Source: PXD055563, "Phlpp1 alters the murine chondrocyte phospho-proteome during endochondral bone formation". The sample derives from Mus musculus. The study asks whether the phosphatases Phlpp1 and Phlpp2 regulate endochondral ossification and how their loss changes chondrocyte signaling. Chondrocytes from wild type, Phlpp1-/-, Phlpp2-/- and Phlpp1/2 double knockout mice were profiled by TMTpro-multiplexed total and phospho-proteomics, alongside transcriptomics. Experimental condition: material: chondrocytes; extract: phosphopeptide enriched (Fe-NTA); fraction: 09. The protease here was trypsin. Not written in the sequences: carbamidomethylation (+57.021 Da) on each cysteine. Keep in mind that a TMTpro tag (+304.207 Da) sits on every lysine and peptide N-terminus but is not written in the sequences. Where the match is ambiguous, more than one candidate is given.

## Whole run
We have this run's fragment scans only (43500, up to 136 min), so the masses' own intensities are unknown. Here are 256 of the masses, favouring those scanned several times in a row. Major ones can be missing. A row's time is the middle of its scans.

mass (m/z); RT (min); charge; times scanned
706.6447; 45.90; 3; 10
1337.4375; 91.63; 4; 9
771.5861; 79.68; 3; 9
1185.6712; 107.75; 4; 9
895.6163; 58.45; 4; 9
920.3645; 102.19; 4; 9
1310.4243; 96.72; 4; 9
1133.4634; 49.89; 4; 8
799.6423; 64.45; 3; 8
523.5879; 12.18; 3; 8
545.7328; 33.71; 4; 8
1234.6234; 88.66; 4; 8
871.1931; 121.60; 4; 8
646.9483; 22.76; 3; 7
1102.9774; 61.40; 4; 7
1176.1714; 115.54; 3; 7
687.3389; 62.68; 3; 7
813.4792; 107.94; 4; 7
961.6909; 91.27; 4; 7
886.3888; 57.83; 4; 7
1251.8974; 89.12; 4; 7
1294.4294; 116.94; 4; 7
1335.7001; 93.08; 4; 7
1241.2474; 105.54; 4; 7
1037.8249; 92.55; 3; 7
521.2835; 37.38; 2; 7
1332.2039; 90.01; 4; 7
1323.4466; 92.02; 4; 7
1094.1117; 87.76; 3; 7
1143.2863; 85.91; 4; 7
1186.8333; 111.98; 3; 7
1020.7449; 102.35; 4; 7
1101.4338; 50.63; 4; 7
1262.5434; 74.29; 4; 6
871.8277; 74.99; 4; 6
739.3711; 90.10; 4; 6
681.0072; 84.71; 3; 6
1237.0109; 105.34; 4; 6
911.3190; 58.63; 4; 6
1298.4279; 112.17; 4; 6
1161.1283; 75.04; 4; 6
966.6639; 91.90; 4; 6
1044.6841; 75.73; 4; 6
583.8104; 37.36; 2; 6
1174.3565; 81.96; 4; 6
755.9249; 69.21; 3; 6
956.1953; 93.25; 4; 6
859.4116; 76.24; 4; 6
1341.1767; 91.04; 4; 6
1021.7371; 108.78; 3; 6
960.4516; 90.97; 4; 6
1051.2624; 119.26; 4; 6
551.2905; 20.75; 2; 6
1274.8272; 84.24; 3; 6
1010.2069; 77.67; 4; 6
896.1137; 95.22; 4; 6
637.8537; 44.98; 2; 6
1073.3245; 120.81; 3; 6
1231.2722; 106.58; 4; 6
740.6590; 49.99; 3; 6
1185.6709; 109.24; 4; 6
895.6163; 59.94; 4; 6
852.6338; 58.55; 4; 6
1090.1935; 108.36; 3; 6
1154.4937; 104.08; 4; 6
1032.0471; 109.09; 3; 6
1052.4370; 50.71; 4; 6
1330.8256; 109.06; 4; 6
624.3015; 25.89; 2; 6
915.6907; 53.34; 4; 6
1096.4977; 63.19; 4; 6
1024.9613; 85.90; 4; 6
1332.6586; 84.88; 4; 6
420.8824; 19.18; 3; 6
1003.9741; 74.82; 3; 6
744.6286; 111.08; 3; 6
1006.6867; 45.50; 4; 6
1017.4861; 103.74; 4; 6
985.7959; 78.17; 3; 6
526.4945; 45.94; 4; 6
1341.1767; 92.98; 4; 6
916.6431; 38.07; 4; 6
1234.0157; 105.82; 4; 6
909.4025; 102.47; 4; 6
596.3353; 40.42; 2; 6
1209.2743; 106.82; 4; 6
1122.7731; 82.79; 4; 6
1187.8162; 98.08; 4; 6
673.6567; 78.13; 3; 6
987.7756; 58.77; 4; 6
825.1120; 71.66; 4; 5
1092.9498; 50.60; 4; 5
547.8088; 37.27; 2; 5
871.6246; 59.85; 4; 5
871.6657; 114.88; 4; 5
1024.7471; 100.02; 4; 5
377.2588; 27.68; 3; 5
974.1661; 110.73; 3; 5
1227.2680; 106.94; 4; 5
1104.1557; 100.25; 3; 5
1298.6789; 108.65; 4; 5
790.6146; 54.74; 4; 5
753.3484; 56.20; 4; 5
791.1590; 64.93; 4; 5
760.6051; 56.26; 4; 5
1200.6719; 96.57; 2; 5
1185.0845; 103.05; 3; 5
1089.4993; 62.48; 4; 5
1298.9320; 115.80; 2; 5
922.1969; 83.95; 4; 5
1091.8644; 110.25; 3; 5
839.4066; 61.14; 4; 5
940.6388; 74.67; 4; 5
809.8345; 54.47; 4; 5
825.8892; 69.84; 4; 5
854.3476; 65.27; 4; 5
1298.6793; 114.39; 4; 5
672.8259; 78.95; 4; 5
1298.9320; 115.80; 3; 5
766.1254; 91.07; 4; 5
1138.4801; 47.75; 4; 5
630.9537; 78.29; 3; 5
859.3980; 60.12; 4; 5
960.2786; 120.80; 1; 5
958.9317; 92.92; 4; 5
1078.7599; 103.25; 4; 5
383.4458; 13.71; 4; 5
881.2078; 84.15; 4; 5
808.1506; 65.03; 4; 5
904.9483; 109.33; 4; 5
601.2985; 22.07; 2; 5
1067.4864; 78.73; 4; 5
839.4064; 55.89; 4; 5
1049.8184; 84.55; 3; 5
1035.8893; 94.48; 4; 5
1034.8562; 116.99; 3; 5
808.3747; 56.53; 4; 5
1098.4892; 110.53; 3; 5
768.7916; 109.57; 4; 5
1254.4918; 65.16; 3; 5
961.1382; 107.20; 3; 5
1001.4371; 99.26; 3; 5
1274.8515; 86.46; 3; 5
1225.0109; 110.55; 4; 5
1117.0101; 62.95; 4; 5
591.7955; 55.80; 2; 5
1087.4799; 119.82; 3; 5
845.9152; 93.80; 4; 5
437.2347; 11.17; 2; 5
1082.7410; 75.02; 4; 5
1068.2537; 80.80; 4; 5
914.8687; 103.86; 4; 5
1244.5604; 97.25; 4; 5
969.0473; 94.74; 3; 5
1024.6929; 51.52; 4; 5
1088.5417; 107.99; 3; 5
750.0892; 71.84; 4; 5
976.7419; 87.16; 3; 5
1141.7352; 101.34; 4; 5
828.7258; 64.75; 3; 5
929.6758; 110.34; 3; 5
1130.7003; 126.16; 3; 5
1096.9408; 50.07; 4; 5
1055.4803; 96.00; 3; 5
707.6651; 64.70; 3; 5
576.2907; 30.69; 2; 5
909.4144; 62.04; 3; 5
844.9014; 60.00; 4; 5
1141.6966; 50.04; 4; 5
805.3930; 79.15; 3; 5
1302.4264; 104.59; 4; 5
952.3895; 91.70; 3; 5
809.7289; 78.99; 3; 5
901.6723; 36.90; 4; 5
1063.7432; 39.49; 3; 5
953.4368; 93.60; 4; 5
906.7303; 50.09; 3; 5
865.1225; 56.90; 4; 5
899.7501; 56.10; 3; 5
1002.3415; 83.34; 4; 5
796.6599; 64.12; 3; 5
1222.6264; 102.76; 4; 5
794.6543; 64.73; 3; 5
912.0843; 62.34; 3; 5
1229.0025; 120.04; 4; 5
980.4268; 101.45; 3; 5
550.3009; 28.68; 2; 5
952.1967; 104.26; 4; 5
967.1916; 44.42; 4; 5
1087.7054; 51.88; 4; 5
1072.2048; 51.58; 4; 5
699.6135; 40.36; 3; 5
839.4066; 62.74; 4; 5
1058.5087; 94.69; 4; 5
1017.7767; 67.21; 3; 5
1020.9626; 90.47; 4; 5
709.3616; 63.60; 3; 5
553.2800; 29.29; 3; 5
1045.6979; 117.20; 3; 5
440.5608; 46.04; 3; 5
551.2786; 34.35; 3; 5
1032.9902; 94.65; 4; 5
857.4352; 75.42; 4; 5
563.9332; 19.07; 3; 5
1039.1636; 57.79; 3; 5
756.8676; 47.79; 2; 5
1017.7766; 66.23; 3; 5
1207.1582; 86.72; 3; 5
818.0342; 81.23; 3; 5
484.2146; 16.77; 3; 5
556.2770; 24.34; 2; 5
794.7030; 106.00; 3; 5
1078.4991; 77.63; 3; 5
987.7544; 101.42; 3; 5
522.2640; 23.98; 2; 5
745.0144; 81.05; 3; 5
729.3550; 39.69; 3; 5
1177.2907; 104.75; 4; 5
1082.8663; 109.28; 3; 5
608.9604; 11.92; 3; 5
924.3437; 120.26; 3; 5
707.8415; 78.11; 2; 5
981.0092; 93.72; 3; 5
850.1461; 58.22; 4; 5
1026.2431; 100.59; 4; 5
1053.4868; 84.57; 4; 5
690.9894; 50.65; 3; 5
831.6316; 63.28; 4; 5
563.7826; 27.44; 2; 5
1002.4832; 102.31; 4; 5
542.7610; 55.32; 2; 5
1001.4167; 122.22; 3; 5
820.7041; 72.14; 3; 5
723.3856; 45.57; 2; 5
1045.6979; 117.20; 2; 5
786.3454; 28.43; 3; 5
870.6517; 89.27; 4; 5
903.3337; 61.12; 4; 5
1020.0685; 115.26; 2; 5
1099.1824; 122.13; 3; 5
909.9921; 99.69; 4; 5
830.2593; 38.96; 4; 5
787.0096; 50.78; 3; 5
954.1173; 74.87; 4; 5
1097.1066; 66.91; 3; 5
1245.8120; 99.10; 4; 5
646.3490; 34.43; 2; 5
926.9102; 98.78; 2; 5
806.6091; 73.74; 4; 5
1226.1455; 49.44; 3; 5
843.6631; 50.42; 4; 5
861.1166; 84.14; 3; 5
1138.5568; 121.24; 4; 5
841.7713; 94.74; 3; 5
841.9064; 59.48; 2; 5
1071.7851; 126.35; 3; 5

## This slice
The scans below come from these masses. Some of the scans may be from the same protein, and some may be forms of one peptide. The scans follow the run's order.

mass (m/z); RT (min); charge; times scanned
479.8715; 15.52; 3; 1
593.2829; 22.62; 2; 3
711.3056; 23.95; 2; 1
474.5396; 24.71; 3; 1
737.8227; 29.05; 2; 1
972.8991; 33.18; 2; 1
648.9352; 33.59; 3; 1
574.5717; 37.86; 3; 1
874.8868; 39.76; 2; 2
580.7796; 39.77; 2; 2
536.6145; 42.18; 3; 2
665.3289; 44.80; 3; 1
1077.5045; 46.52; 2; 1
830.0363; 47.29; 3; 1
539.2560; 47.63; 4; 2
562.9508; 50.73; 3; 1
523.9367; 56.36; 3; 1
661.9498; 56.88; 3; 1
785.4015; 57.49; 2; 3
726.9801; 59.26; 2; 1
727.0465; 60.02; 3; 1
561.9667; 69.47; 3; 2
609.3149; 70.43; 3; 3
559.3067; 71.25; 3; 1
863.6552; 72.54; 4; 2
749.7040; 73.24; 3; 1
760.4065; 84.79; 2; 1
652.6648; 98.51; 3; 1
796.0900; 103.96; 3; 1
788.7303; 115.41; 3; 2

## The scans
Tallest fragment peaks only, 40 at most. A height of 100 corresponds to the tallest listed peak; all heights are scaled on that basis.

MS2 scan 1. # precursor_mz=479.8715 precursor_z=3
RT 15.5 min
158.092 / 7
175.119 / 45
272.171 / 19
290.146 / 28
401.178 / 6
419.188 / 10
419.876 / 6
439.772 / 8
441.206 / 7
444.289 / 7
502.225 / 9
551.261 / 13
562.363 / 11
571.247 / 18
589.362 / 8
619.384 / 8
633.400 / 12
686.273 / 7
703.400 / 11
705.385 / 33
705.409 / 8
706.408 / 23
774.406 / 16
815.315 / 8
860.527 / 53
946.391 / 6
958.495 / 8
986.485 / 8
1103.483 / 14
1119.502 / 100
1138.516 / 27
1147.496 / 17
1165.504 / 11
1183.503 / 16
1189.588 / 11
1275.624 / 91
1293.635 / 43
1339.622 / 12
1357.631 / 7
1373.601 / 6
Suggested sequence: REDS[Phospho]M[Oxidation]EDR
How sure: 99%
Identified fragments: 175.12 -> y1 +R, 290.15 -> y2 +D, 419.19 -> y3 +E, 705.39 -> b3 +RED, 158.09 -> y1-NH3, 401.18 -> y3-H2O, 502.23 -> y4-CH4SO, 774.41 -> b4-H3PO4, 1165.50 -> b7-H3PO4, 562.36 -> a2

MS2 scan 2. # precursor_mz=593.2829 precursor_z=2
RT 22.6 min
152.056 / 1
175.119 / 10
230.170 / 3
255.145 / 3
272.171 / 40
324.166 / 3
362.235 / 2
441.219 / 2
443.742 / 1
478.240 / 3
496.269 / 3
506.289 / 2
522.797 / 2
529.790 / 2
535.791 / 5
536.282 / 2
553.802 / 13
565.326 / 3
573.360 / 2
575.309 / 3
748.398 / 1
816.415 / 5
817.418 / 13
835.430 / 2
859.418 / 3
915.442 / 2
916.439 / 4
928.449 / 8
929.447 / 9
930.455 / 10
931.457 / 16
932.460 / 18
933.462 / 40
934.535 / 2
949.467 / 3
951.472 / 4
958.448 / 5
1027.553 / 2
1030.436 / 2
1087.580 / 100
Suggested sequence: GSGSPGS[Phospho]PR
How sure: 85%
Alternative assignments: GSGS[Phospho]PGSPR (15%)
The fragments leave the site open.
Identified fragments under the best match: 175.12 -> y1 +R, 272.17 -> y2 +P, 362.24 -> b1 +G, 506.29 -> b3 +SG, 255.15 -> y2-NH3, 575.31 -> b4-H2O, 816.42 -> b7-H3PO4

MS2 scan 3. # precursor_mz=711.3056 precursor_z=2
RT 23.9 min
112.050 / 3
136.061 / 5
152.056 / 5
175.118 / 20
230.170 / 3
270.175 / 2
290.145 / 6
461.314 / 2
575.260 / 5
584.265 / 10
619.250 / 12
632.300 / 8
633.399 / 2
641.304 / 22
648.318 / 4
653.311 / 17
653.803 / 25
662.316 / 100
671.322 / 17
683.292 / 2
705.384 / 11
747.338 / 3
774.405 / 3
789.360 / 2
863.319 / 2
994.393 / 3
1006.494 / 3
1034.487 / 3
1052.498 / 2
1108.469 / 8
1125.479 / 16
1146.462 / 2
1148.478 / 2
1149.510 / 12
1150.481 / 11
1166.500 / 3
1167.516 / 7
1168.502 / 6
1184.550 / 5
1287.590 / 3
Compared with scan 1, the neutral mass is about 16.00 Da lighter. Recurring here: scan 1's b3, y1 and y2.
Suggested sequence: REDS[Phospho]MEDR
How sure: 99%
Identified fragments: 175.12 -> y1 +R, 290.15 -> y2 +D, 461.31 -> b1 +R, 705.38 -> b3 +ED, 619.25 -> y5-H3PO4, 863.32 -> y7-H3PO4, 774.41 -> b4-H3PO4, 1034.49 -> b6-H3PO4, 1149.51 -> b7-H3PO4, 575.26 -> b7-H3PO4++, 662.32 -> parent-H3PO4++

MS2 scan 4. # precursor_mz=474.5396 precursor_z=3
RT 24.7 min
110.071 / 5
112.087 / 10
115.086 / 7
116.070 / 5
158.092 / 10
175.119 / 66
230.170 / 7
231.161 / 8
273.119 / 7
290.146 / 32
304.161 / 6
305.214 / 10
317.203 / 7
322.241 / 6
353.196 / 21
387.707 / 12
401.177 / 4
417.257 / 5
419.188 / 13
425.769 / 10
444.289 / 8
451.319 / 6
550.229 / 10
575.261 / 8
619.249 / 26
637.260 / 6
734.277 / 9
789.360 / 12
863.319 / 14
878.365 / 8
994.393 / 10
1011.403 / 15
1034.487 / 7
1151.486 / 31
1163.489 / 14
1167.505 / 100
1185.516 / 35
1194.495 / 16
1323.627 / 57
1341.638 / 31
Compared with scan 1, this peptide measures about 16.00 Da lighter. The peaks in common include scan 1's y1, y2 and y3.
Suggested sequence: REDS[Phospho]MEDR
How sure: 99%
Identified fragments: 175.12 -> y1 +R, 290.15 -> y2 +D, 419.19 -> y3 +E, 550.23 -> y4 +M, 231.16 -> b1++ +R, 353.20 -> b3++ +ED, 158.09 -> y1-NH3, 273.12 -> y2-NH3, 401.18 -> y3-H2O, 619.25 -> y5-H3PO4, 734.28 -> y6-H3PO4, 863.32 -> y7-H3PO4, 387.71 -> b4-H3PO4++, 1034.49 -> b6-H3PO4, 575.26 -> b7-H3PO4++, 112.09 -> Imm-R-NH3, 305.21 -> whole tag

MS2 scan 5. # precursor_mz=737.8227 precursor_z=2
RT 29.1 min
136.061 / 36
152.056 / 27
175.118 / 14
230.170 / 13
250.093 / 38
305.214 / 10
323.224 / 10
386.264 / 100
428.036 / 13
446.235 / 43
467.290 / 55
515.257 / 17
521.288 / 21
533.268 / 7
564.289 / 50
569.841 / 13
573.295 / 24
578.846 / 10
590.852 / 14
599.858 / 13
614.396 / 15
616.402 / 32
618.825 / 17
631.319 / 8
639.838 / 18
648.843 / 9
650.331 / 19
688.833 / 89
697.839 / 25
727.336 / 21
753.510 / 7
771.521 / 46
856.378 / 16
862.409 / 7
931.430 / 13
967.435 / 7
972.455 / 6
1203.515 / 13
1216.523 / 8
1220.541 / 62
Suggested sequence: TDEPDS[Phospho]PSSR
How sure: 99%
Identified fragments: 175.12 -> y1 +R, 446.24 -> y4 +PSS, 521.29 -> b2 +TD, 650.33 -> b3 +E, 862.41 -> b5 +PD, 515.26 -> y5-H3PO4, 727.34 -> y7-H3PO4, 856.38 -> y8-H3PO4, 931.43 -> b6-H3PO4, 688.83 -> parent-H3PO4++, 305.21 -> whole tag

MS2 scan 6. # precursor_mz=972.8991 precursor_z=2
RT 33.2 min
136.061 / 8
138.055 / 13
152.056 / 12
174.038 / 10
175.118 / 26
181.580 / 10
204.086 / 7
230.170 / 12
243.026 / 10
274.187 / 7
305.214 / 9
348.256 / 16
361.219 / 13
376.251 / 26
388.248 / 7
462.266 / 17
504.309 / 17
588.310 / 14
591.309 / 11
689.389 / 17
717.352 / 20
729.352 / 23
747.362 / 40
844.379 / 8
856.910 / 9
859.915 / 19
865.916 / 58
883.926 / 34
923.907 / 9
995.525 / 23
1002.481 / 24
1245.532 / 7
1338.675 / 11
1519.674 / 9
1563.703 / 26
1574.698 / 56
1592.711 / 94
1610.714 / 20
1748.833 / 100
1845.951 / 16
Suggested sequence: AQGQES[Phospho]DSS[Phospho]ETSVR
How sure: 75%
Alternative assignments: AQGQES[Phospho]DS[Phospho]SETSVR (25%)
The fragments leave the site open.
Identified fragments under the best match: 175.12 -> y1 +R, 274.19 -> y2 +V, 361.22 -> y3 +S, 462.27 -> y4 +T, 591.31 -> y5 +E, 376.25 -> b1 +A, 504.31 -> b2 +Q, 689.39 -> b4 +GQ, 747.36 -> y7-H3PO4, 1002.48 -> b7-H3PO4, 348.26 -> a1, 923.91 -> parent-H3PO4++, 305.21 -> whole tag

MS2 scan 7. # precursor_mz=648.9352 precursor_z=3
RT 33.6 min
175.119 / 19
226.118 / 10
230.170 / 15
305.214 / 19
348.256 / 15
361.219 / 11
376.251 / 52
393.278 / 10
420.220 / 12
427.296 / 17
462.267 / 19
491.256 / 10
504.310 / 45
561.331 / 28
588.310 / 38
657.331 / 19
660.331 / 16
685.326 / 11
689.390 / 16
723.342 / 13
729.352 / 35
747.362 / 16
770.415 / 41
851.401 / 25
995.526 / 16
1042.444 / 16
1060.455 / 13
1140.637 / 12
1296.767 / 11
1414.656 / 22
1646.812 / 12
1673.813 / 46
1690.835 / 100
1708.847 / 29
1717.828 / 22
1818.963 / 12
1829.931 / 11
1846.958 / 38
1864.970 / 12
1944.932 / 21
Suggested sequence: AQGQES[Phospho]DSS[Phospho]ETSVR
How sure: 85%
Alternative assignments: AQGQES[Phospho]DS[Phospho]SETSVR (10%)
The fragments leave the site open.
Identified fragments under the best match: 175.12 -> y1 +R, 361.22 -> y3 +SV, 462.27 -> y4 +T, 376.25 -> b1 +A, 504.31 -> b2 +Q, 561.33 -> b3 +G, 689.39 -> b4 +Q, 660.33 -> y6-H3PO4, 747.36 -> y7-H3PO4, 348.26 -> a1, 305.21 -> whole tag

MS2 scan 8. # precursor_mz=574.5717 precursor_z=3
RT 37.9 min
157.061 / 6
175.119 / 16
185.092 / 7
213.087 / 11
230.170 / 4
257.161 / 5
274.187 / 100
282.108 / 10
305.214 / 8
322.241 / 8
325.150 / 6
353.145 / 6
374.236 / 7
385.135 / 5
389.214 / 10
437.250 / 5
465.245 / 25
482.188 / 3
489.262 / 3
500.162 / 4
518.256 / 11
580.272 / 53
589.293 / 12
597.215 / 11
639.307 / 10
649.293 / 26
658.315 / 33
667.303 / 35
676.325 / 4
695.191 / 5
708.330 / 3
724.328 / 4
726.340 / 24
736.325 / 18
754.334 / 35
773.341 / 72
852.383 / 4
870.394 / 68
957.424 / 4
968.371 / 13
Suggested sequence: CDSSPDS[Phospho]AEDVR
How sure: 99%
Identified fragments: 175.12 -> y1 +R, 274.19 -> y2 +V, 389.21 -> y3 +D, 518.26 -> y4 +E, 589.29 -> y5 +A, 968.37 -> y8 +PDS[Phospho], 465.25 -> b1 +C, 580.27 -> b2 +D, 667.30 -> b3 +S, 754.33 -> b4 +S, 257.16 -> y2-NH3, 658.32 -> y6-H3PO4, 773.34 -> y7-H3PO4, 870.39 -> y8-H3PO4, 957.42 -> y9-H3PO4, 649.29 -> b3-H2O, 736.33 -> b4-H2O, 437.25 -> a1, 639.31 -> a3, 726.34 -> a4, 185.09 -> int SP, 213.09 -> int PD, 695.19 -> int PDS[Phospho]AED, 305.21 -> whole tag

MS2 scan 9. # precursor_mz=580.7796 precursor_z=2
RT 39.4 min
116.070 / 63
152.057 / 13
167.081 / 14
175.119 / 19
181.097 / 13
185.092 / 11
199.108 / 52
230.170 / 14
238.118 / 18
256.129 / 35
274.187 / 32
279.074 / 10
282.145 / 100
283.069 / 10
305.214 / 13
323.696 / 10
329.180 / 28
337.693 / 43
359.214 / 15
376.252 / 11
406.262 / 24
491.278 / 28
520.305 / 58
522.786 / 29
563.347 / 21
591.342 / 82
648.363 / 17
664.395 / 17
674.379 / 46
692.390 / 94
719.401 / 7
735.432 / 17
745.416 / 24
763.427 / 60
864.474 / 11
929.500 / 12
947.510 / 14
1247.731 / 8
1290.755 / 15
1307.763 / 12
Suggested sequence: TNATATT[Phospho]P
How sure: 99%
Identified fragments: 116.07 -> y1 +P, 406.26 -> b1 +T, 520.31 -> b2 +N, 591.34 -> b3 +A, 692.39 -> b4 +T, 763.43 -> b5 +A, 864.47 -> b6 +T, 199.11 -> y2-H3PO4, 279.07 -> y2-H2O, 674.38 -> b4-H2O, 745.42 -> b5-H2O, 947.51 -> b7-H3PO4, 563.35 -> a3, 664.40 -> a4, 735.43 -> a5, 283.07 -> int TT[Phospho], 305.21 -> whole tag

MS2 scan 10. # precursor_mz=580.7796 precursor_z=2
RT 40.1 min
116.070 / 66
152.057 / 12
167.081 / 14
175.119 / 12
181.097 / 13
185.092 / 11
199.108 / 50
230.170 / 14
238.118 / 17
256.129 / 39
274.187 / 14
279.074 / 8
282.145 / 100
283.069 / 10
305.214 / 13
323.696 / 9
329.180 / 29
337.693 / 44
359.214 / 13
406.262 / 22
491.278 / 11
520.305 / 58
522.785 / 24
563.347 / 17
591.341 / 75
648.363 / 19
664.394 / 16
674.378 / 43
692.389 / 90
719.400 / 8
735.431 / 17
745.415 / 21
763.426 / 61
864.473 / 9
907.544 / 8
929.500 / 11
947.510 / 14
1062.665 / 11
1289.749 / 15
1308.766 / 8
The same precursor as scan 9. The peaks in common include that scan's b1, b2, b3, b4, b5, b6 and y1.
Suggested sequence: TNATATT[Phospho]P
How sure: 99%
Identified fragments: 116.07 -> y1 +P, 406.26 -> b1 +T, 520.31 -> b2 +N, 591.34 -> b3 +A, 692.39 -> b4 +T, 763.43 -> b5 +A, 864.47 -> b6 +T, 199.11 -> y2-H3PO4, 279.07 -> y2-H2O, 674.38 -> b4-H2O, 745.42 -> b5-H2O, 947.51 -> b7-H3PO4, 563.35 -> a3, 664.39 -> a4, 735.43 -> a5, 283.07 -> int TT[Phospho], 305.21 -> whole tag

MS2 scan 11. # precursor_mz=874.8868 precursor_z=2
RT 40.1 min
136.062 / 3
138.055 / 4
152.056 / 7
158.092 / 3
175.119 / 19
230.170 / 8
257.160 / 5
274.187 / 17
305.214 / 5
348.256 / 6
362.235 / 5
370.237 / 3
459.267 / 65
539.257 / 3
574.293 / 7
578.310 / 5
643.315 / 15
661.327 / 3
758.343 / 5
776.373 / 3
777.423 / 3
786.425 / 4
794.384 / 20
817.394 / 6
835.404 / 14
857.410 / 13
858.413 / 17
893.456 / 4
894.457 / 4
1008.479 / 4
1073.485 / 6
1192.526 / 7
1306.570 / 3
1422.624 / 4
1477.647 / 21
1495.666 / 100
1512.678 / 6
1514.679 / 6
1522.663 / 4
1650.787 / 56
Suggested sequence: GSETDVDS[Phospho]DGGAVR
How sure: 99%
Identified fragments: 175.12 -> y1 +R, 274.19 -> y2 +V, 459.27 -> y5 +GGA, 574.29 -> y6 +D, 362.24 -> b1 +G, 578.31 -> b3 +SE, 794.38 -> b5 +TD, 893.46 -> b6 +V, 1008.48 -> b7 +D, 158.09 -> y1-NH3, 257.16 -> y2-NH3, 643.32 -> y7-H3PO4, 758.34 -> y8-H3PO4, 857.41 -> y9-H3PO4, 1073.49 -> y11-H3PO4, 776.37 -> b5-H2O, 1192.53 -> b9-H3PO4, 1306.57 -> b11-H3PO4, 305.21 -> whole tag, 894.46 -> b6 isotope

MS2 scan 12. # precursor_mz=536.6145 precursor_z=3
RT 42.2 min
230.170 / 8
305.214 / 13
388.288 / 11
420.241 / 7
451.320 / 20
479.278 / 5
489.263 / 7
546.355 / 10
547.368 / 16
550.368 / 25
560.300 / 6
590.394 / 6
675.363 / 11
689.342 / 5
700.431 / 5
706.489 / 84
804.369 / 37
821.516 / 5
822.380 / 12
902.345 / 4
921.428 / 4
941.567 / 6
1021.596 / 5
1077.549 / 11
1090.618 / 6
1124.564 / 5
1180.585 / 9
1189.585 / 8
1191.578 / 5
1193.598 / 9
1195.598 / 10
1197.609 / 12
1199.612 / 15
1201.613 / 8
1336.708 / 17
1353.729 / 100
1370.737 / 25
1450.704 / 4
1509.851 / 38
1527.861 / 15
Suggested sequence: DS[Phospho]AEDVRK
How sure: 99%
Identified fragments: 451.32 -> y1 +K, 706.49 -> y3 +VR, 821.52 -> y4 +D, 1021.60 -> y6 +AE, 420.24 -> b1 +D, 902.35 -> b5, 590.39 -> y2-NH3, 1090.62 -> y7-H3PO4, 489.26 -> b2-H3PO4, 560.30 -> b3-H3PO4, 689.34 -> b4-H3PO4, 804.37 -> b5-H3PO4, 305.21 -> whole tag

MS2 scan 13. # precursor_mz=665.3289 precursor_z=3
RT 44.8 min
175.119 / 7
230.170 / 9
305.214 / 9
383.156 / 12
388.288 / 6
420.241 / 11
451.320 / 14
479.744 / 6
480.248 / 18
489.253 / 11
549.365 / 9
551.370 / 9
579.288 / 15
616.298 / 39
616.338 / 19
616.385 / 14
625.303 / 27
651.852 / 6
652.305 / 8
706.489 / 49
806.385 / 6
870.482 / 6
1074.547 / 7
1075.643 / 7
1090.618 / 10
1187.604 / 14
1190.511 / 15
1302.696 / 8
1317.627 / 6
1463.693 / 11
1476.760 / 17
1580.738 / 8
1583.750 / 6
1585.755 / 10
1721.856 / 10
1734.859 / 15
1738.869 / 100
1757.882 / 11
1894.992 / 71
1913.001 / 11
Relative to scan 12, the neutral mass is about 386.14 Da heavier. Shared peaks include that scan's b1, y1 and y3.
Suggested sequence: DSSPDS[Phospho]AEDVRK
How sure: 99%
Identified fragments: 451.32 -> y1 +K, 706.49 -> y3 +VR, 420.24 -> b1 +D, 806.39 -> b5, 1090.62 -> y7-H3PO4, 1302.70 -> y9-H3PO4, 651.85 -> y9-H3PO4++, 1476.76 -> y11-H3PO4, 1190.51 -> b9-H3PO4, 305.21 -> whole tag

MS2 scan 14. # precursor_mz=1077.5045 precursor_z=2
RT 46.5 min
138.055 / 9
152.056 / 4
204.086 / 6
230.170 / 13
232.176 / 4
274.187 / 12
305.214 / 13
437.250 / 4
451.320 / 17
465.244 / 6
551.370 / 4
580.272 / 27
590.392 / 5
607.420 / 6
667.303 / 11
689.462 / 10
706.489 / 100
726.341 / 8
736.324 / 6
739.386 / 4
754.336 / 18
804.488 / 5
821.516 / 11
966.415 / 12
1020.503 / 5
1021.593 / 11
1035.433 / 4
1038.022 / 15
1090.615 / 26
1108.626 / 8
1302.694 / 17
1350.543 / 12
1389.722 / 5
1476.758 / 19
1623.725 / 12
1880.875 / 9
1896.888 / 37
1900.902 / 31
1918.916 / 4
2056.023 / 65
Compared with scan 13, the neutral mass is about 160.03 Da heavier. Shared peaks include that scan's y1 and y3. Moved by the same mass: that scan's b1 to 580.27 (b2 here), b5 to 966.42 (b6 here).
Suggested sequence: CDSSPDS[Phospho]AEDVRK
How sure: 99%
Identified fragments: 451.32 -> y1 +K, 607.42 -> y2 +R, 706.49 -> y3 +V, 821.52 -> y4 +D, 1021.59 -> y6 +AE, 465.24 -> b1 +C, 580.27 -> b2 +D, 667.30 -> b3 +S, 754.34 -> b4 +S, 966.42 -> b6 +PD, 590.39 -> y2-NH3, 689.46 -> y3-NH3, 804.49 -> y4-NH3, 1090.62 -> y7-H3PO4, 1302.69 -> y9-H3PO4, 1389.72 -> y10-H3PO4, 1476.76 -> y11-H3PO4, 736.32 -> b4-H2O, 1035.43 -> b7-H3PO4, 1350.54 -> b10-H3PO4, 437.25 -> a1, 726.34 -> a4, 305.21 -> whole tag

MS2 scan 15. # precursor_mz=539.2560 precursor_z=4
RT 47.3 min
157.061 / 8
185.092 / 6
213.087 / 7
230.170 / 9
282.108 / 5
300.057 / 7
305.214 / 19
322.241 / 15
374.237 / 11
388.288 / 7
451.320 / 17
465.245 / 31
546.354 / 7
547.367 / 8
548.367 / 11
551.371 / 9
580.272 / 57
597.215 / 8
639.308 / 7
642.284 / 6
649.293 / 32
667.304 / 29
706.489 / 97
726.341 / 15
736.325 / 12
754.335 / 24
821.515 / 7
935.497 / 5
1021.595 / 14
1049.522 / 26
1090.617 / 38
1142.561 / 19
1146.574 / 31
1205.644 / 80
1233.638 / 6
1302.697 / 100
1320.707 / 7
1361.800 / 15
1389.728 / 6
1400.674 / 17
Same neutral mass as scan 14, in a different charge state. The peaks in common include scan 14's b1, b2, b3, b4, y1, y3, y4 and y6.
Suggested sequence: CDSSPDS[Phospho]AEDVRK
How sure: 80%
Alternative assignments: CDSS[Phospho]PDSAEDVRK (20%)
The fragments leave the site open.
Identified fragments under the best match: 451.32 -> y1 +K, 706.49 -> y3 +VR, 821.52 -> y4 +D, 1021.60 -> y6 +AE, 1400.67 -> y9 +PDS[Phospho], 465.25 -> b1 +C, 580.27 -> b2 +D, 667.30 -> b3 +S, 754.34 -> b4 +S, 1090.62 -> y7-H3PO4, 1205.64 -> y8-H3PO4, 1302.70 -> y9-H3PO4, 1389.73 -> y10-H3PO4, 649.29 -> b3-H2O, 736.33 -> b4-H2O, 639.31 -> a3, 726.34 -> a4, 185.09 -> int SP, 213.09 -> int PD, 305.21 -> whole tag

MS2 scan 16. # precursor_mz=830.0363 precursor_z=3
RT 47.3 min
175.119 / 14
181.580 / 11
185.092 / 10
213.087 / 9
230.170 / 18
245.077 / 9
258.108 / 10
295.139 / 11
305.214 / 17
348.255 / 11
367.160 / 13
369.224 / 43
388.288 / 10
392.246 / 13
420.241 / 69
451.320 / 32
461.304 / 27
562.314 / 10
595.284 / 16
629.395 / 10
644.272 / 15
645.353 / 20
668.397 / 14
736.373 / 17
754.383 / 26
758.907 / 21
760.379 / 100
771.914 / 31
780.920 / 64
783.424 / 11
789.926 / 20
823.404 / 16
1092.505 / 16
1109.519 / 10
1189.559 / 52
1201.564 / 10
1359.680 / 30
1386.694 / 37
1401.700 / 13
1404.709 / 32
Suggested sequence: DPQDPSQEPGPDS[Phospho]PGGSSPPR
How sure: 70%
Alternative assignments: DPQDPSQEPGPDSPGGSS[Phospho]PPR (20%)
The fragments leave the site open.
Identified fragments under the best match: 175.12 -> y1 +R, 369.22 -> y3 +PP, 754.38 -> y8, 644.27 -> y13++, 420.24 -> b1 +D, 645.35 -> b3 +PQ, 760.38 -> b4 +D, 1201.56 -> b8, 736.37 -> y8-H2O, 823.40 -> y9-H3PO4, 1092.51 -> y12-H3PO4, 1189.56 -> y13-H3PO4, 595.28 -> y13-H3PO4++, 392.25 -> a1, 185.09 -> int PS, 213.09 -> int DP, 258.11 -> int QE, 367.16 -> int PGPD, 305.21 -> whole tag

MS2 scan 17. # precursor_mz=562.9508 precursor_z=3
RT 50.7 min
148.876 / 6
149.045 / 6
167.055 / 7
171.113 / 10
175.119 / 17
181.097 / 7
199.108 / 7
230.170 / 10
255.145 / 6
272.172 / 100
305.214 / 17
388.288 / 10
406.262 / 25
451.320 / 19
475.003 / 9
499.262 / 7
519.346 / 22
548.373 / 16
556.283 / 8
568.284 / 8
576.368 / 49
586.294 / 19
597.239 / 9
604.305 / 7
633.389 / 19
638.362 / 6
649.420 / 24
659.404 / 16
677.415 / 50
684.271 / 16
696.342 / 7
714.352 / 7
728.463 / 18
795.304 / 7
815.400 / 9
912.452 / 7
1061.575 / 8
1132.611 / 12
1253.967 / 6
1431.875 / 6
Suggested sequence: TLGTPTQSGST[Phospho]PR
How sure: 85%
Alternative assignments: TLGTPTQSGS[Phospho]TPR (10%)
The fragments leave the site open.
Identified fragments under the best match: 175.12 -> y1 +R, 272.17 -> y2 +P, 597.24 -> y5 +GST[Phospho], 684.27 -> y6 +S, 406.26 -> b1 +T, 519.35 -> b2 +L, 576.37 -> b3 +G, 677.42 -> b4 +T, 255.15 -> y2-NH3, 499.26 -> y5-H3PO4, 586.29 -> y6-H3PO4, 714.35 -> y7-H3PO4, 795.30 -> y7-NH3, 815.40 -> y8-H3PO4, 912.45 -> y9-H3PO4, 659.40 -> b4-H2O, 548.37 -> a3, 649.42 -> a4, 171.11 -> int LG, 181.10 -> int TP-H2O, 199.11 -> int TP, 305.21 -> whole tag

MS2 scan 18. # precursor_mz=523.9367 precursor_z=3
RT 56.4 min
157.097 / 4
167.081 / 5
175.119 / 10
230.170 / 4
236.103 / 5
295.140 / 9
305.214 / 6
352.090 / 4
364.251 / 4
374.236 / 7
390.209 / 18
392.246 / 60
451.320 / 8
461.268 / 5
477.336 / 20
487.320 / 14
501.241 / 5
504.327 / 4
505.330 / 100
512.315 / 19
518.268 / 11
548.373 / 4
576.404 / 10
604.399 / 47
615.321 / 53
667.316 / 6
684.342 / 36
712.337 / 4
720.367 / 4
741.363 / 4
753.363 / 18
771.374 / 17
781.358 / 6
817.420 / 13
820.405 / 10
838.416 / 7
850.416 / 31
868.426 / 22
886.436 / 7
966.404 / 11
Suggested sequence: SIVPSS[Phospho]PQSQR
How sure: 95%
Identified fragments: 175.12 -> y1 +R, 390.21 -> y3 +SQ, 518.27 -> y4 +Q, 615.32 -> y5 +P, 966.40 -> y8 +PSS[Phospho], 392.25 -> b1 +S, 505.33 -> b2 +I, 604.40 -> b3 +V, 501.24 -> y4-NH3, 684.34 -> y6-H3PO4, 771.37 -> y7-H3PO4, 868.43 -> y8-H3PO4, 487.32 -> b2-H2O, 364.25 -> a1, 477.34 -> a2, 576.40 -> a3, 352.09 -> int PSS[Phospho], 305.21 -> whole tag

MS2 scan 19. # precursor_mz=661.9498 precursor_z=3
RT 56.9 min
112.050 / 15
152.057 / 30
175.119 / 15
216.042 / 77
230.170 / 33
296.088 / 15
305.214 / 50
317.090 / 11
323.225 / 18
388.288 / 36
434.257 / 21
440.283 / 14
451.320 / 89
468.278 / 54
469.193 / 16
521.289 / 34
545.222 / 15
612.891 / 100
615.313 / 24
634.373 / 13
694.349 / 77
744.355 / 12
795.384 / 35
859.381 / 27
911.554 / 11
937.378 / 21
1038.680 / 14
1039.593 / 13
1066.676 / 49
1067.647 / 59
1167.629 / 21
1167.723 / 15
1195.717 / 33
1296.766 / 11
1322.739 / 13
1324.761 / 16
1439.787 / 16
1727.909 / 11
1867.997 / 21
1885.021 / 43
Suggested sequence: YM[Oxidation]EDSTY[Phospho]Y[Phospho]K
How sure: 95%
Identified fragments: 451.32 -> y1 +K, 694.35 -> y2 +Y[Phospho], 937.38 -> y3 +Y[Phospho], 469.19 -> y3++, 468.28 -> b1 +Y, 615.31 -> b2 +M[Oxidation], 744.36 -> b3 +E, 859.38 -> b4 +D, 795.38 -> b4-CH4SO, 440.28 -> a1, 216.04 -> Imm-Y(ph), 305.21 -> whole tag

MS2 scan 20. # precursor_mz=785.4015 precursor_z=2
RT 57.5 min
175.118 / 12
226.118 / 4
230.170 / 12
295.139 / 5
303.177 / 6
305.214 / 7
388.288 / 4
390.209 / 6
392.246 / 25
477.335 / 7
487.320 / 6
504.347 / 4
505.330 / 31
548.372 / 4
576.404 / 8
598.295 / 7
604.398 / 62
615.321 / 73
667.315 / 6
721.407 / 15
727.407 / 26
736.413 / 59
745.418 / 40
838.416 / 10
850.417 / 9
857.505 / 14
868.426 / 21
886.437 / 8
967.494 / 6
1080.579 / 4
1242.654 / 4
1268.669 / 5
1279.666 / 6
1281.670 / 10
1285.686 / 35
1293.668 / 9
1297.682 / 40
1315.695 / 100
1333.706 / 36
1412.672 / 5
Same neutral mass as scan 18, at another charge. The peaks in common include that scan's b1, b2, b3, y1, y3 and y5.
Suggested sequence: SIVPSS[Phospho]PQSQR
How sure: 85%
Alternative assignments: SIVPS[Phospho]SPQSQR (15%)
The fragments leave the site open.
Identified fragments under the best match: 175.12 -> y1 +R, 303.18 -> y2 +Q, 390.21 -> y3 +S, 615.32 -> y5 +PQ, 392.25 -> b1 +S, 505.33 -> b2 +I, 604.40 -> b3 +V, 598.30 -> y5-NH3, 868.43 -> y8-H3PO4, 967.49 -> y9-H3PO4, 1080.58 -> y10-H3PO4, 487.32 -> b2-H2O, 857.51 -> b6-H3PO4, 477.34 -> a2, 576.40 -> a3, 736.41 -> parent-H3PO4++, 226.12 -> int PQ, 305.21 -> whole tag

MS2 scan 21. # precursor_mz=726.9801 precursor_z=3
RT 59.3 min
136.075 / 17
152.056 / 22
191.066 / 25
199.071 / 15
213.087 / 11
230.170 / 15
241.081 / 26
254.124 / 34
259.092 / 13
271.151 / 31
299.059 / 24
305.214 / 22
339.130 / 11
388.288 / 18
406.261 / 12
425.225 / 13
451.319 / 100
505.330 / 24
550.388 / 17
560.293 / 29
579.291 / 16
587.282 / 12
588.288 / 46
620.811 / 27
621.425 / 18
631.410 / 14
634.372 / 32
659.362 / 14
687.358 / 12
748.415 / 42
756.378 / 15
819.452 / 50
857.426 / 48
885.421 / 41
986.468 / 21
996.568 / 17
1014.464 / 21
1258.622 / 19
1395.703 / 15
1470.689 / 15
Suggested sequence: TVENATS[Phospho]GETLEEN[Deamidated]GAGD
How sure: 65%
Identified fragments: 191.07 -> y2 +GD, 406.26 -> b1 +T, 505.33 -> b2 +V, 634.37 -> b3 +E, 748.42 -> b4 +N, 819.45 -> b5 +A, 305.21 -> whole tag

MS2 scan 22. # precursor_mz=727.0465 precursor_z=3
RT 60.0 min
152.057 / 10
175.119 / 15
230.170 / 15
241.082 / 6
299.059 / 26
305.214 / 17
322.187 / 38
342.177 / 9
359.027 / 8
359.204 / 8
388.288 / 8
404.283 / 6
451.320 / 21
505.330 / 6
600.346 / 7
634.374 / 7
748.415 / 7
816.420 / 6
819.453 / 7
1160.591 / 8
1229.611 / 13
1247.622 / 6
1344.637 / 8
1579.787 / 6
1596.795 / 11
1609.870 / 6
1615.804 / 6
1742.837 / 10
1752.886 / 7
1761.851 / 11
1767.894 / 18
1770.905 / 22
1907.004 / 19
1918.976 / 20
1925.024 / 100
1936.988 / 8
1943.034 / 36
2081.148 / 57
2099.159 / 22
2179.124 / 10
Suggested sequence: KDS[Phospho]SGSISEQLPSR
How sure: 85%
Alternative assignments: KDSSGS[Phospho]ISEQLPSR (10%); KDSS[Phospho]GSISEQLPSR (5%)
The fragments leave the site open.
Identified fragments under the best match: 175.12 -> y1 +R, 359.20 -> y3 +PS, 600.35 -> y5 +QL, 816.42 -> y7 +SE, 1160.59 -> y11, 1579.79 -> b9, 342.18 -> y3-NH3, 1229.61 -> y12-H3PO4, 1344.64 -> y13-H3PO4, 1609.87 -> b10-H3PO4, 2179.12 -> parent, 305.21 -> whole tag

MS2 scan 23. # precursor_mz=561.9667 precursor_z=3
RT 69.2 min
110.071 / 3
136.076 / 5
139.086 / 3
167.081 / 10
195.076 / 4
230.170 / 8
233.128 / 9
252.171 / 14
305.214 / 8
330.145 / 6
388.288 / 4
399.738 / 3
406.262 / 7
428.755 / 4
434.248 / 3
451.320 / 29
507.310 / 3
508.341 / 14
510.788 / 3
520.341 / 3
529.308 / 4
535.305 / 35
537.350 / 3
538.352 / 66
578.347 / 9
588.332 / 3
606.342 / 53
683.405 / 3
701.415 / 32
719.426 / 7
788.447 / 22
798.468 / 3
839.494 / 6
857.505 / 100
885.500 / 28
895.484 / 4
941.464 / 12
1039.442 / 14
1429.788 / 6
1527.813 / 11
Suggested sequence: TEALS[Phospho]PYSK
How sure: 99%
Identified fragments: 451.32 -> y1 +K, 538.35 -> y2 +S, 701.42 -> y3 +Y, 798.47 -> y4 +P, 399.74 -> y4++, 406.26 -> b1 +T, 535.31 -> b2 +E, 606.34 -> b3 +A, 719.43 -> b4 +L, 520.34 -> y2-H2O, 683.41 -> y3-H2O, 434.25 -> y5-H3PO4++, 588.33 -> b3-H2O, 788.45 -> b5-H3PO4, 885.50 -> b6-H3PO4, 507.31 -> a2, 578.35 -> a3, 529.31 -> parent-H3PO4+++, 136.08 -> Imm-Y, 305.21 -> whole tag

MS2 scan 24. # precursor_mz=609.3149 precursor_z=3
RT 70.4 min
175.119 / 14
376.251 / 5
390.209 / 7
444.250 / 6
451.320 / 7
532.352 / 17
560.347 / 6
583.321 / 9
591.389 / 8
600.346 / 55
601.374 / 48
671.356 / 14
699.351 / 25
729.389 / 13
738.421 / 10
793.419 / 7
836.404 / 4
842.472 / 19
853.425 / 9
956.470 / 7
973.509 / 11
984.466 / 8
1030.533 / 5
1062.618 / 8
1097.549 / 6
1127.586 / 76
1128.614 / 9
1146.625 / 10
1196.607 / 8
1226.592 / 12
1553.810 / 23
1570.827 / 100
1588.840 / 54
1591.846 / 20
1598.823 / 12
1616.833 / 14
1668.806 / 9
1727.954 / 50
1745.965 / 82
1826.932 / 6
Suggested sequence: CYNIELMLFYR
How sure: 90%
Identified fragments: 175.12 -> y1 +R, 729.39 -> y5, 842.47 -> y6 +L, 984.47 -> b5, 1097.55 -> b6 +L

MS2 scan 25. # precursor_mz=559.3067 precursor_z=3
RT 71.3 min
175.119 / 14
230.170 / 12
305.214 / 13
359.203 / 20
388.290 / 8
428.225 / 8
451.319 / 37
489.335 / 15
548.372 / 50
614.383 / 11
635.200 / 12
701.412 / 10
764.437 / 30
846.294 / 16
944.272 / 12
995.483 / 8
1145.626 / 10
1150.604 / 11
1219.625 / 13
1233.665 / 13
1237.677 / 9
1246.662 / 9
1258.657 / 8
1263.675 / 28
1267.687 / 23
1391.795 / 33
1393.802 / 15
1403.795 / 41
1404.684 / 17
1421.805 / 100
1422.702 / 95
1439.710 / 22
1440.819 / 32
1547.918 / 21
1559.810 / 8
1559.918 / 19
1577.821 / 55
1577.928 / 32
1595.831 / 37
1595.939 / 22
Suggested sequence: RFSS[Phospho]LSYK
How sure: 50%
Alternative assignments: RFS[Phospho]SLSYK (30%); RFSSLS[Phospho]YK (5%)
The fragments leave the site open.
Identified fragments under the best match: 451.32 -> y1 +K, 614.38 -> y2 +Y, 701.41 -> y3 +S, 764.44 -> b4-H3PO4, 305.21 -> whole tag

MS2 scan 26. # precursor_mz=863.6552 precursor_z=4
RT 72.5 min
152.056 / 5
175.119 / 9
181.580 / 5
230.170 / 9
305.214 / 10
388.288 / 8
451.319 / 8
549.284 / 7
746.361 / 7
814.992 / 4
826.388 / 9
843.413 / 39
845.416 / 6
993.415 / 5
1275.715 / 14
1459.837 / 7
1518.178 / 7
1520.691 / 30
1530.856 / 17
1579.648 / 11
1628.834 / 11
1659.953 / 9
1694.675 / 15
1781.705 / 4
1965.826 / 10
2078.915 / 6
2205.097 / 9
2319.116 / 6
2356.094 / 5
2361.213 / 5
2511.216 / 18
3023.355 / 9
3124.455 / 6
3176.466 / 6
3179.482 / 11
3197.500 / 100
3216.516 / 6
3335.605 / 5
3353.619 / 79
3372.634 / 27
Suggested sequence: EDS[Phospho]MEDRGEEDDSLAIKPPQQMSR
How sure: 99%
Identified fragments: 175.12 -> y1 +R, 746.36 -> y6, 843.41 -> y7 +P, 1275.72 -> y8 +K, 1459.84 -> y10 +AI, 1659.95 -> y12 +SL, 2205.10 -> y17, 2361.21 -> y18 +R, 549.28 -> b2 +ED, 826.39 -> y7-NH3, 993.42 -> b6-H3PO4, 1579.65 -> b11-H3PO4, 1694.68 -> b12-H3PO4, 1781.71 -> b13-H3PO4, 1965.83 -> b15-H3PO4, 2078.92 -> b16-H3PO4, 2511.22 -> b17-H3PO4, 305.21 -> whole tag

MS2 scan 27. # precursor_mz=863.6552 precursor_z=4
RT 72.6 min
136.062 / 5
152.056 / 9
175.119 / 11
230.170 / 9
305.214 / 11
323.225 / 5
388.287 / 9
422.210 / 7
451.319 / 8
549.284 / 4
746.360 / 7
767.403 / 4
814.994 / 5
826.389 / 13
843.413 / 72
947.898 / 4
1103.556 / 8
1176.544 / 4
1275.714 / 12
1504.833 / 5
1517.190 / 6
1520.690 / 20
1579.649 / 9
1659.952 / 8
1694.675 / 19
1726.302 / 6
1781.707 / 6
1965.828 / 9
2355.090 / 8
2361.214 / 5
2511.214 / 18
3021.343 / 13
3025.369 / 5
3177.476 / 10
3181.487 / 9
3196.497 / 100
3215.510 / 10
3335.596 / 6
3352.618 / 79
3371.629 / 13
The same precursor as scan 26 and at about the same time. The peaks in common include scan 26's b2, y1, y6, y7, y8, y12 and y18.
Suggested sequence: EDS[Phospho]MEDRGEEDDSLAIKPPQQMSR
How sure: 90%
Identified fragments: 175.12 -> y1 +R, 746.36 -> y6, 843.41 -> y7 +P, 422.21 -> y7++, 1275.71 -> y8 +K, 1659.95 -> y12, 2361.21 -> y18, 549.28 -> b2 +ED, 826.39 -> y7-NH3, 1579.65 -> b11-H3PO4, 1694.68 -> b12-H3PO4, 1781.71 -> b13-H3PO4, 947.90 -> b14-H3PO4++, 1965.83 -> b15-H3PO4, 2511.21 -> b17-H3PO4, 1726.30 -> parent++, 305.21 -> whole tag

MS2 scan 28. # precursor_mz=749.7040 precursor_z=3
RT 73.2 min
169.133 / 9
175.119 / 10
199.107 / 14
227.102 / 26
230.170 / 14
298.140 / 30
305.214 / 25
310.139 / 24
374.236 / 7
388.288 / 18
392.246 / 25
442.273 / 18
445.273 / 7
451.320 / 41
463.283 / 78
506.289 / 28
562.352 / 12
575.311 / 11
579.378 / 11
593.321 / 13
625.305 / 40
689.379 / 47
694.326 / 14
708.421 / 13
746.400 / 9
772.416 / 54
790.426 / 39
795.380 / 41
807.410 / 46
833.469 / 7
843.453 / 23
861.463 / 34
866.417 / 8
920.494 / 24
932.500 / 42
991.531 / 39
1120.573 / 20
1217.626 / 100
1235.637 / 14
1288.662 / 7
Suggested sequence: SAPETAAPEALLS[Phospho]PHSER
How sure: 99%
Identified fragments: 175.12 -> y1 +R, 625.31 -> y5, 392.25 -> b1 +S, 463.28 -> b2 +A, 689.38 -> b4 +PE, 790.43 -> b5 +T, 861.46 -> b6 +A, 932.50 -> b7 +A, 694.33 -> y6-H3PO4, 807.41 -> y7-H3PO4, 920.49 -> y8-H3PO4, 991.53 -> y9-H3PO4, 1120.57 -> y10-H3PO4, 1217.63 -> y11-H3PO4, 1288.66 -> y12-H3PO4, 445.27 -> b2-H2O, 772.42 -> b5-H2O, 843.45 -> b6-H2O, 833.47 -> a6, 199.11 -> int PE-CO, 227.10 -> int PE, 298.14 -> int APE, 305.21 -> whole tag

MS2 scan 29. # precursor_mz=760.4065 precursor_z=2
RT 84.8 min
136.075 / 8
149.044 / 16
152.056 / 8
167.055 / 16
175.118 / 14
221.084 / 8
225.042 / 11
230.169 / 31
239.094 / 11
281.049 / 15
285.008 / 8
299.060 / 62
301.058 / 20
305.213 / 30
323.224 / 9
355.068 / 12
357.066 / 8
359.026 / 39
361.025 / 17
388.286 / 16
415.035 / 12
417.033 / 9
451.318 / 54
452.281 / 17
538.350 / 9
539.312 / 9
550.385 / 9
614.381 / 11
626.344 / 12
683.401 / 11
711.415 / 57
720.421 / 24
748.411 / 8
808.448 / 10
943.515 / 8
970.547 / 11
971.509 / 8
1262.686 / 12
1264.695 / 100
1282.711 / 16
Suggested sequence: FSSLS[Phospho]YK
How sure: 95%
Identified fragments: 451.32 -> y1 +K, 614.38 -> y2 +Y, 452.28 -> b1 +F, 539.31 -> b2 +S, 626.34 -> b3 +S, 683.40 -> y3-H3PO4, 970.55 -> y6-H3PO4, 808.45 -> b5-H3PO4, 971.51 -> b6-H3PO4, 711.42 -> parent-H3PO4++, 136.08 -> Imm-Y, 305.21 -> whole tag

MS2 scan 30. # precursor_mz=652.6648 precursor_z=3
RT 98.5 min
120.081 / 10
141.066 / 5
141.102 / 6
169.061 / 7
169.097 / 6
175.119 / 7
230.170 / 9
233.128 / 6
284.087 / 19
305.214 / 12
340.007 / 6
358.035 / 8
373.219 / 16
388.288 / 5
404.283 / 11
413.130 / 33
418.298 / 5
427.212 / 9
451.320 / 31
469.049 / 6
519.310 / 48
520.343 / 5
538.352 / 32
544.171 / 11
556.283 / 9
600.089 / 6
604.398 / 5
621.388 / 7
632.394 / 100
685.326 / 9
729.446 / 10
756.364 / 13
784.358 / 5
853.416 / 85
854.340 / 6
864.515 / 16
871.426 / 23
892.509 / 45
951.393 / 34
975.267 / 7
Suggested sequence: VDLPYIPAENS[Phospho]PTR
How sure: 99%
Identified fragments: 175.12 -> y1 +R, 373.22 -> y3 +PT, 854.34 -> y7, 951.39 -> y8 +P, 404.28 -> b1 +V, 519.31 -> b2 +D, 632.39 -> b3 +L, 729.45 -> b4 +P, 892.51 -> b5 +Y, 556.28 -> y5-H3PO4, 685.33 -> y6-H3PO4, 756.36 -> y7-H3PO4, 853.42 -> y8-H3PO4, 427.21 -> y8-H3PO4++, 604.40 -> a3, 864.52 -> a5, 141.10 -> int PA-CO, 169.10 -> int PA, 305.21 -> whole tag

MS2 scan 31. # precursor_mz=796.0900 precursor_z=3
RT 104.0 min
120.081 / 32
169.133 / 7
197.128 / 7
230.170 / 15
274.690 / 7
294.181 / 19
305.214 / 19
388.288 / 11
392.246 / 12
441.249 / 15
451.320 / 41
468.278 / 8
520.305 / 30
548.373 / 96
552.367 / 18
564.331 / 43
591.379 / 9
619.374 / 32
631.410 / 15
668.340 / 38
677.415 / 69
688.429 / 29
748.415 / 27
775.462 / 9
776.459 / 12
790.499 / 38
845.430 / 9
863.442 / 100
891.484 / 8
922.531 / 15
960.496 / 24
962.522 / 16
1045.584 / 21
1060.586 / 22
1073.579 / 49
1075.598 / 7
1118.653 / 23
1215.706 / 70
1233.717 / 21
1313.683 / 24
Suggested sequence: SQVEDPLPPVFSGT[Phospho]PK
How sure: 98%
Identified fragments: 451.32 -> y1 +K, 548.37 -> y2 +P, 274.69 -> y2++, 1313.68 -> y9, 392.25 -> b1 +S, 520.31 -> b2 +Q, 619.37 -> b3 +V, 748.42 -> b4 +E, 863.44 -> b5 +D, 960.50 -> b6 +P, 1073.58 -> b7 +L, 631.41 -> y3-H3PO4, 688.43 -> y4-H3PO4, 775.46 -> y5-H3PO4, 922.53 -> y6-H3PO4, 1118.65 -> y8-H3PO4, 1215.71 -> y9-H3PO4, 845.43 -> b5-H2O, 591.38 -> a3, 1045.58 -> a7, 169.13 -> int PV-CO, 197.13 -> int PV, 294.18 -> int PPV, 441.25 -> int PPVF, 120.08 -> Imm-F, 305.21 -> whole tag

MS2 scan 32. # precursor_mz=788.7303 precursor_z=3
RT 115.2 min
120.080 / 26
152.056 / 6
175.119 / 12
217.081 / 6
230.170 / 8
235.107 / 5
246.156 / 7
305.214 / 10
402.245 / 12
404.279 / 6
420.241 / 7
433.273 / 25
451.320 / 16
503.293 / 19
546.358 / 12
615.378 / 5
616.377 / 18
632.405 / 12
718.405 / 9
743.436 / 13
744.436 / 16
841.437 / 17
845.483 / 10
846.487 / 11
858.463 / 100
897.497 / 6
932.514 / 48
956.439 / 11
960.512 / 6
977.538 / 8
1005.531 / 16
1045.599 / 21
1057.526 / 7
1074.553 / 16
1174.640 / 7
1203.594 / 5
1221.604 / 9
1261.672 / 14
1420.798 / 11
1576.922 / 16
Suggested sequence: QIS[Phospho]QDFSELSTQLTGVAR
How sure: 99%
Identified fragments: 175.12 -> y1 +R, 246.16 -> y2 +A, 402.25 -> y4 +GV, 503.29 -> y5 +T, 616.38 -> y6 +L, 744.44 -> y7 +Q, 845.48 -> y8 +T, 932.51 -> y9 +S, 1045.60 -> y10 +L, 1174.64 -> y11 +E, 1261.67 -> y12 +S, 433.27 -> b1 +Q, 546.36 -> b2 +I, 956.44 -> b5 +S[Phospho]QD, 615.38 -> b3-H3PO4, 743.44 -> b4-H3PO4, 858.46 -> b5-H3PO4, 1005.53 -> b6-H3PO4, 1221.60 -> b8-H3PO4, 217.08 -> int SE, 235.11 -> int FS, 120.08 -> Imm-F, 305.21 -> whole tag

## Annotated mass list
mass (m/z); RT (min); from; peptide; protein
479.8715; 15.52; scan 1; REDS[Phospho]M[Oxidation]EDR; Cdk11b
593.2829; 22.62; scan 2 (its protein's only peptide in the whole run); GSGSPGS[Phospho]PR (site uncertain); Cdan1 (rests on one peptide)
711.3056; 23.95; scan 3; REDS[Phospho]MEDR; Cdk11b
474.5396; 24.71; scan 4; REDS[Phospho]MEDR; Cdk11b
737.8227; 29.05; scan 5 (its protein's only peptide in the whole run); TDEPDS[Phospho]PSSR; Dixdc1 (rests on one peptide)
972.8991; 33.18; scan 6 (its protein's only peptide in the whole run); AQGQES[Phospho]DSS[Phospho]ETSVR (site uncertain); Kmt2a (rests on one peptide)
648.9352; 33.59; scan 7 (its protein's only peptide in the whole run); AQGQES[Phospho]DSS[Phospho]ETSVR (site uncertain); Kmt2a (rests on one peptide)
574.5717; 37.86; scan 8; CDSSPDS[Phospho]AEDVR; AHSG of Bos taurus, a contaminant
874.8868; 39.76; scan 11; GSETDVDS[Phospho]DGGAVR; Brwd1 (or a close relative)
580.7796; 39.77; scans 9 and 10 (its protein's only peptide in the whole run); TNATATT[Phospho]P; Abitram (rests on one peptide)
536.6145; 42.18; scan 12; DS[Phospho]AEDVRK; AHSG of Bos taurus, a contaminant
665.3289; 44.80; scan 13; DSSPDS[Phospho]AEDVRK; AHSG of Bos taurus, a contaminant
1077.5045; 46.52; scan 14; CDSSPDS[Phospho]AEDVRK; AHSG of Bos taurus, a contaminant
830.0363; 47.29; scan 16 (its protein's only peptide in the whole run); DPQDPSQEPGPDS[Phospho]PGGSSPPR (site uncertain); Piezo1 (rests on one peptide)
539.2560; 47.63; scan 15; CDSSPDS[Phospho]AEDVRK (site uncertain); AHSG of Bos taurus, a contaminant
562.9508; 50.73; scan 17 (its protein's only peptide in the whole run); TLGTPTQSGST[Phospho]PR (site uncertain); Nup35 (rests on one peptide)
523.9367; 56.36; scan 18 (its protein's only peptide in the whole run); SIVPSS[Phospho]PQSQR; Stim2 (rests on one peptide)
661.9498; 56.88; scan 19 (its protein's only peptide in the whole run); YM[Oxidation]EDSTY[Phospho]Y[Phospho]K; Ptk2 (rests on one peptide)
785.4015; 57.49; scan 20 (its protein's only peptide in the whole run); SIVPSS[Phospho]PQSQR (site uncertain); Stim2 (rests on one peptide)
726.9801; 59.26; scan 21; TVENATS[Phospho]GETLEEN[Deamidated]GAGD (uncertain); Pa2g4, if the peptide is right
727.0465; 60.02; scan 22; KDS[Phospho]SGSISEQLPSR (site uncertain); Kmt2c
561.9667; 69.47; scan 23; TEALS[Phospho]PYSK; Kmt2c
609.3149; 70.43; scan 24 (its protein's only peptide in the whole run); CYNIELMLFYR; Il1rapl2 (rests on one peptide)
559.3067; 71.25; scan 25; RFSS[Phospho]LSYK (site uncertain); Pag1
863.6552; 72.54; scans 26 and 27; EDS[Phospho]MEDRGEEDDSLAIKPPQQMSR; Cdk11b
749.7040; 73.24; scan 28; SAPETAAPEALLS[Phospho]PHSER; Kmt2c
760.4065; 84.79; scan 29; FSSLS[Phospho]YK; Pag1
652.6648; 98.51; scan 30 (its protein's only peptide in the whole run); VDLPYIPAENS[Phospho]PTR; Ddx42 (rests on one peptide)
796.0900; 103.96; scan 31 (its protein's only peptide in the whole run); SQVEDPLPPVFSGT[Phospho]PK; Mapk7 (rests on one peptide)
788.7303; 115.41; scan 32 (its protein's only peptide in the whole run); QIS[Phospho]QDFSELSTQLTGVAR; Mon1a (rests on one peptide)

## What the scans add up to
- Scans 1, 3, 4, 26 and 27: 2 peptides of Cyclin-dependent kinase 11B (Cdk11b, P24788). These scans cover residues 69-93 of its 784 residues.
- Scans 8, 12, 13, 14 and 15: 4 peptides of Alpha-2-HS-glycoprotein (AHSG, P12763, Bos taurus), a common contaminant. These scans cover residues 132-144 of its 359 residues.
- Scans 22, 23 and 28: 3 peptides of Histone-lysine N-methyltransferase 2C (Kmt2c, Q8BRH4). These scans cover residues 683-700, 1298-1311 and 2818-2826 of its 4903 residues.
- Scans 25 and 29: 2 peptides of Phosphoprotein associated with glycosphingolipid-enriched microdomains 1 (Pag1, Q3U1F9). These scans cover residues 290-297 of its 429 residues.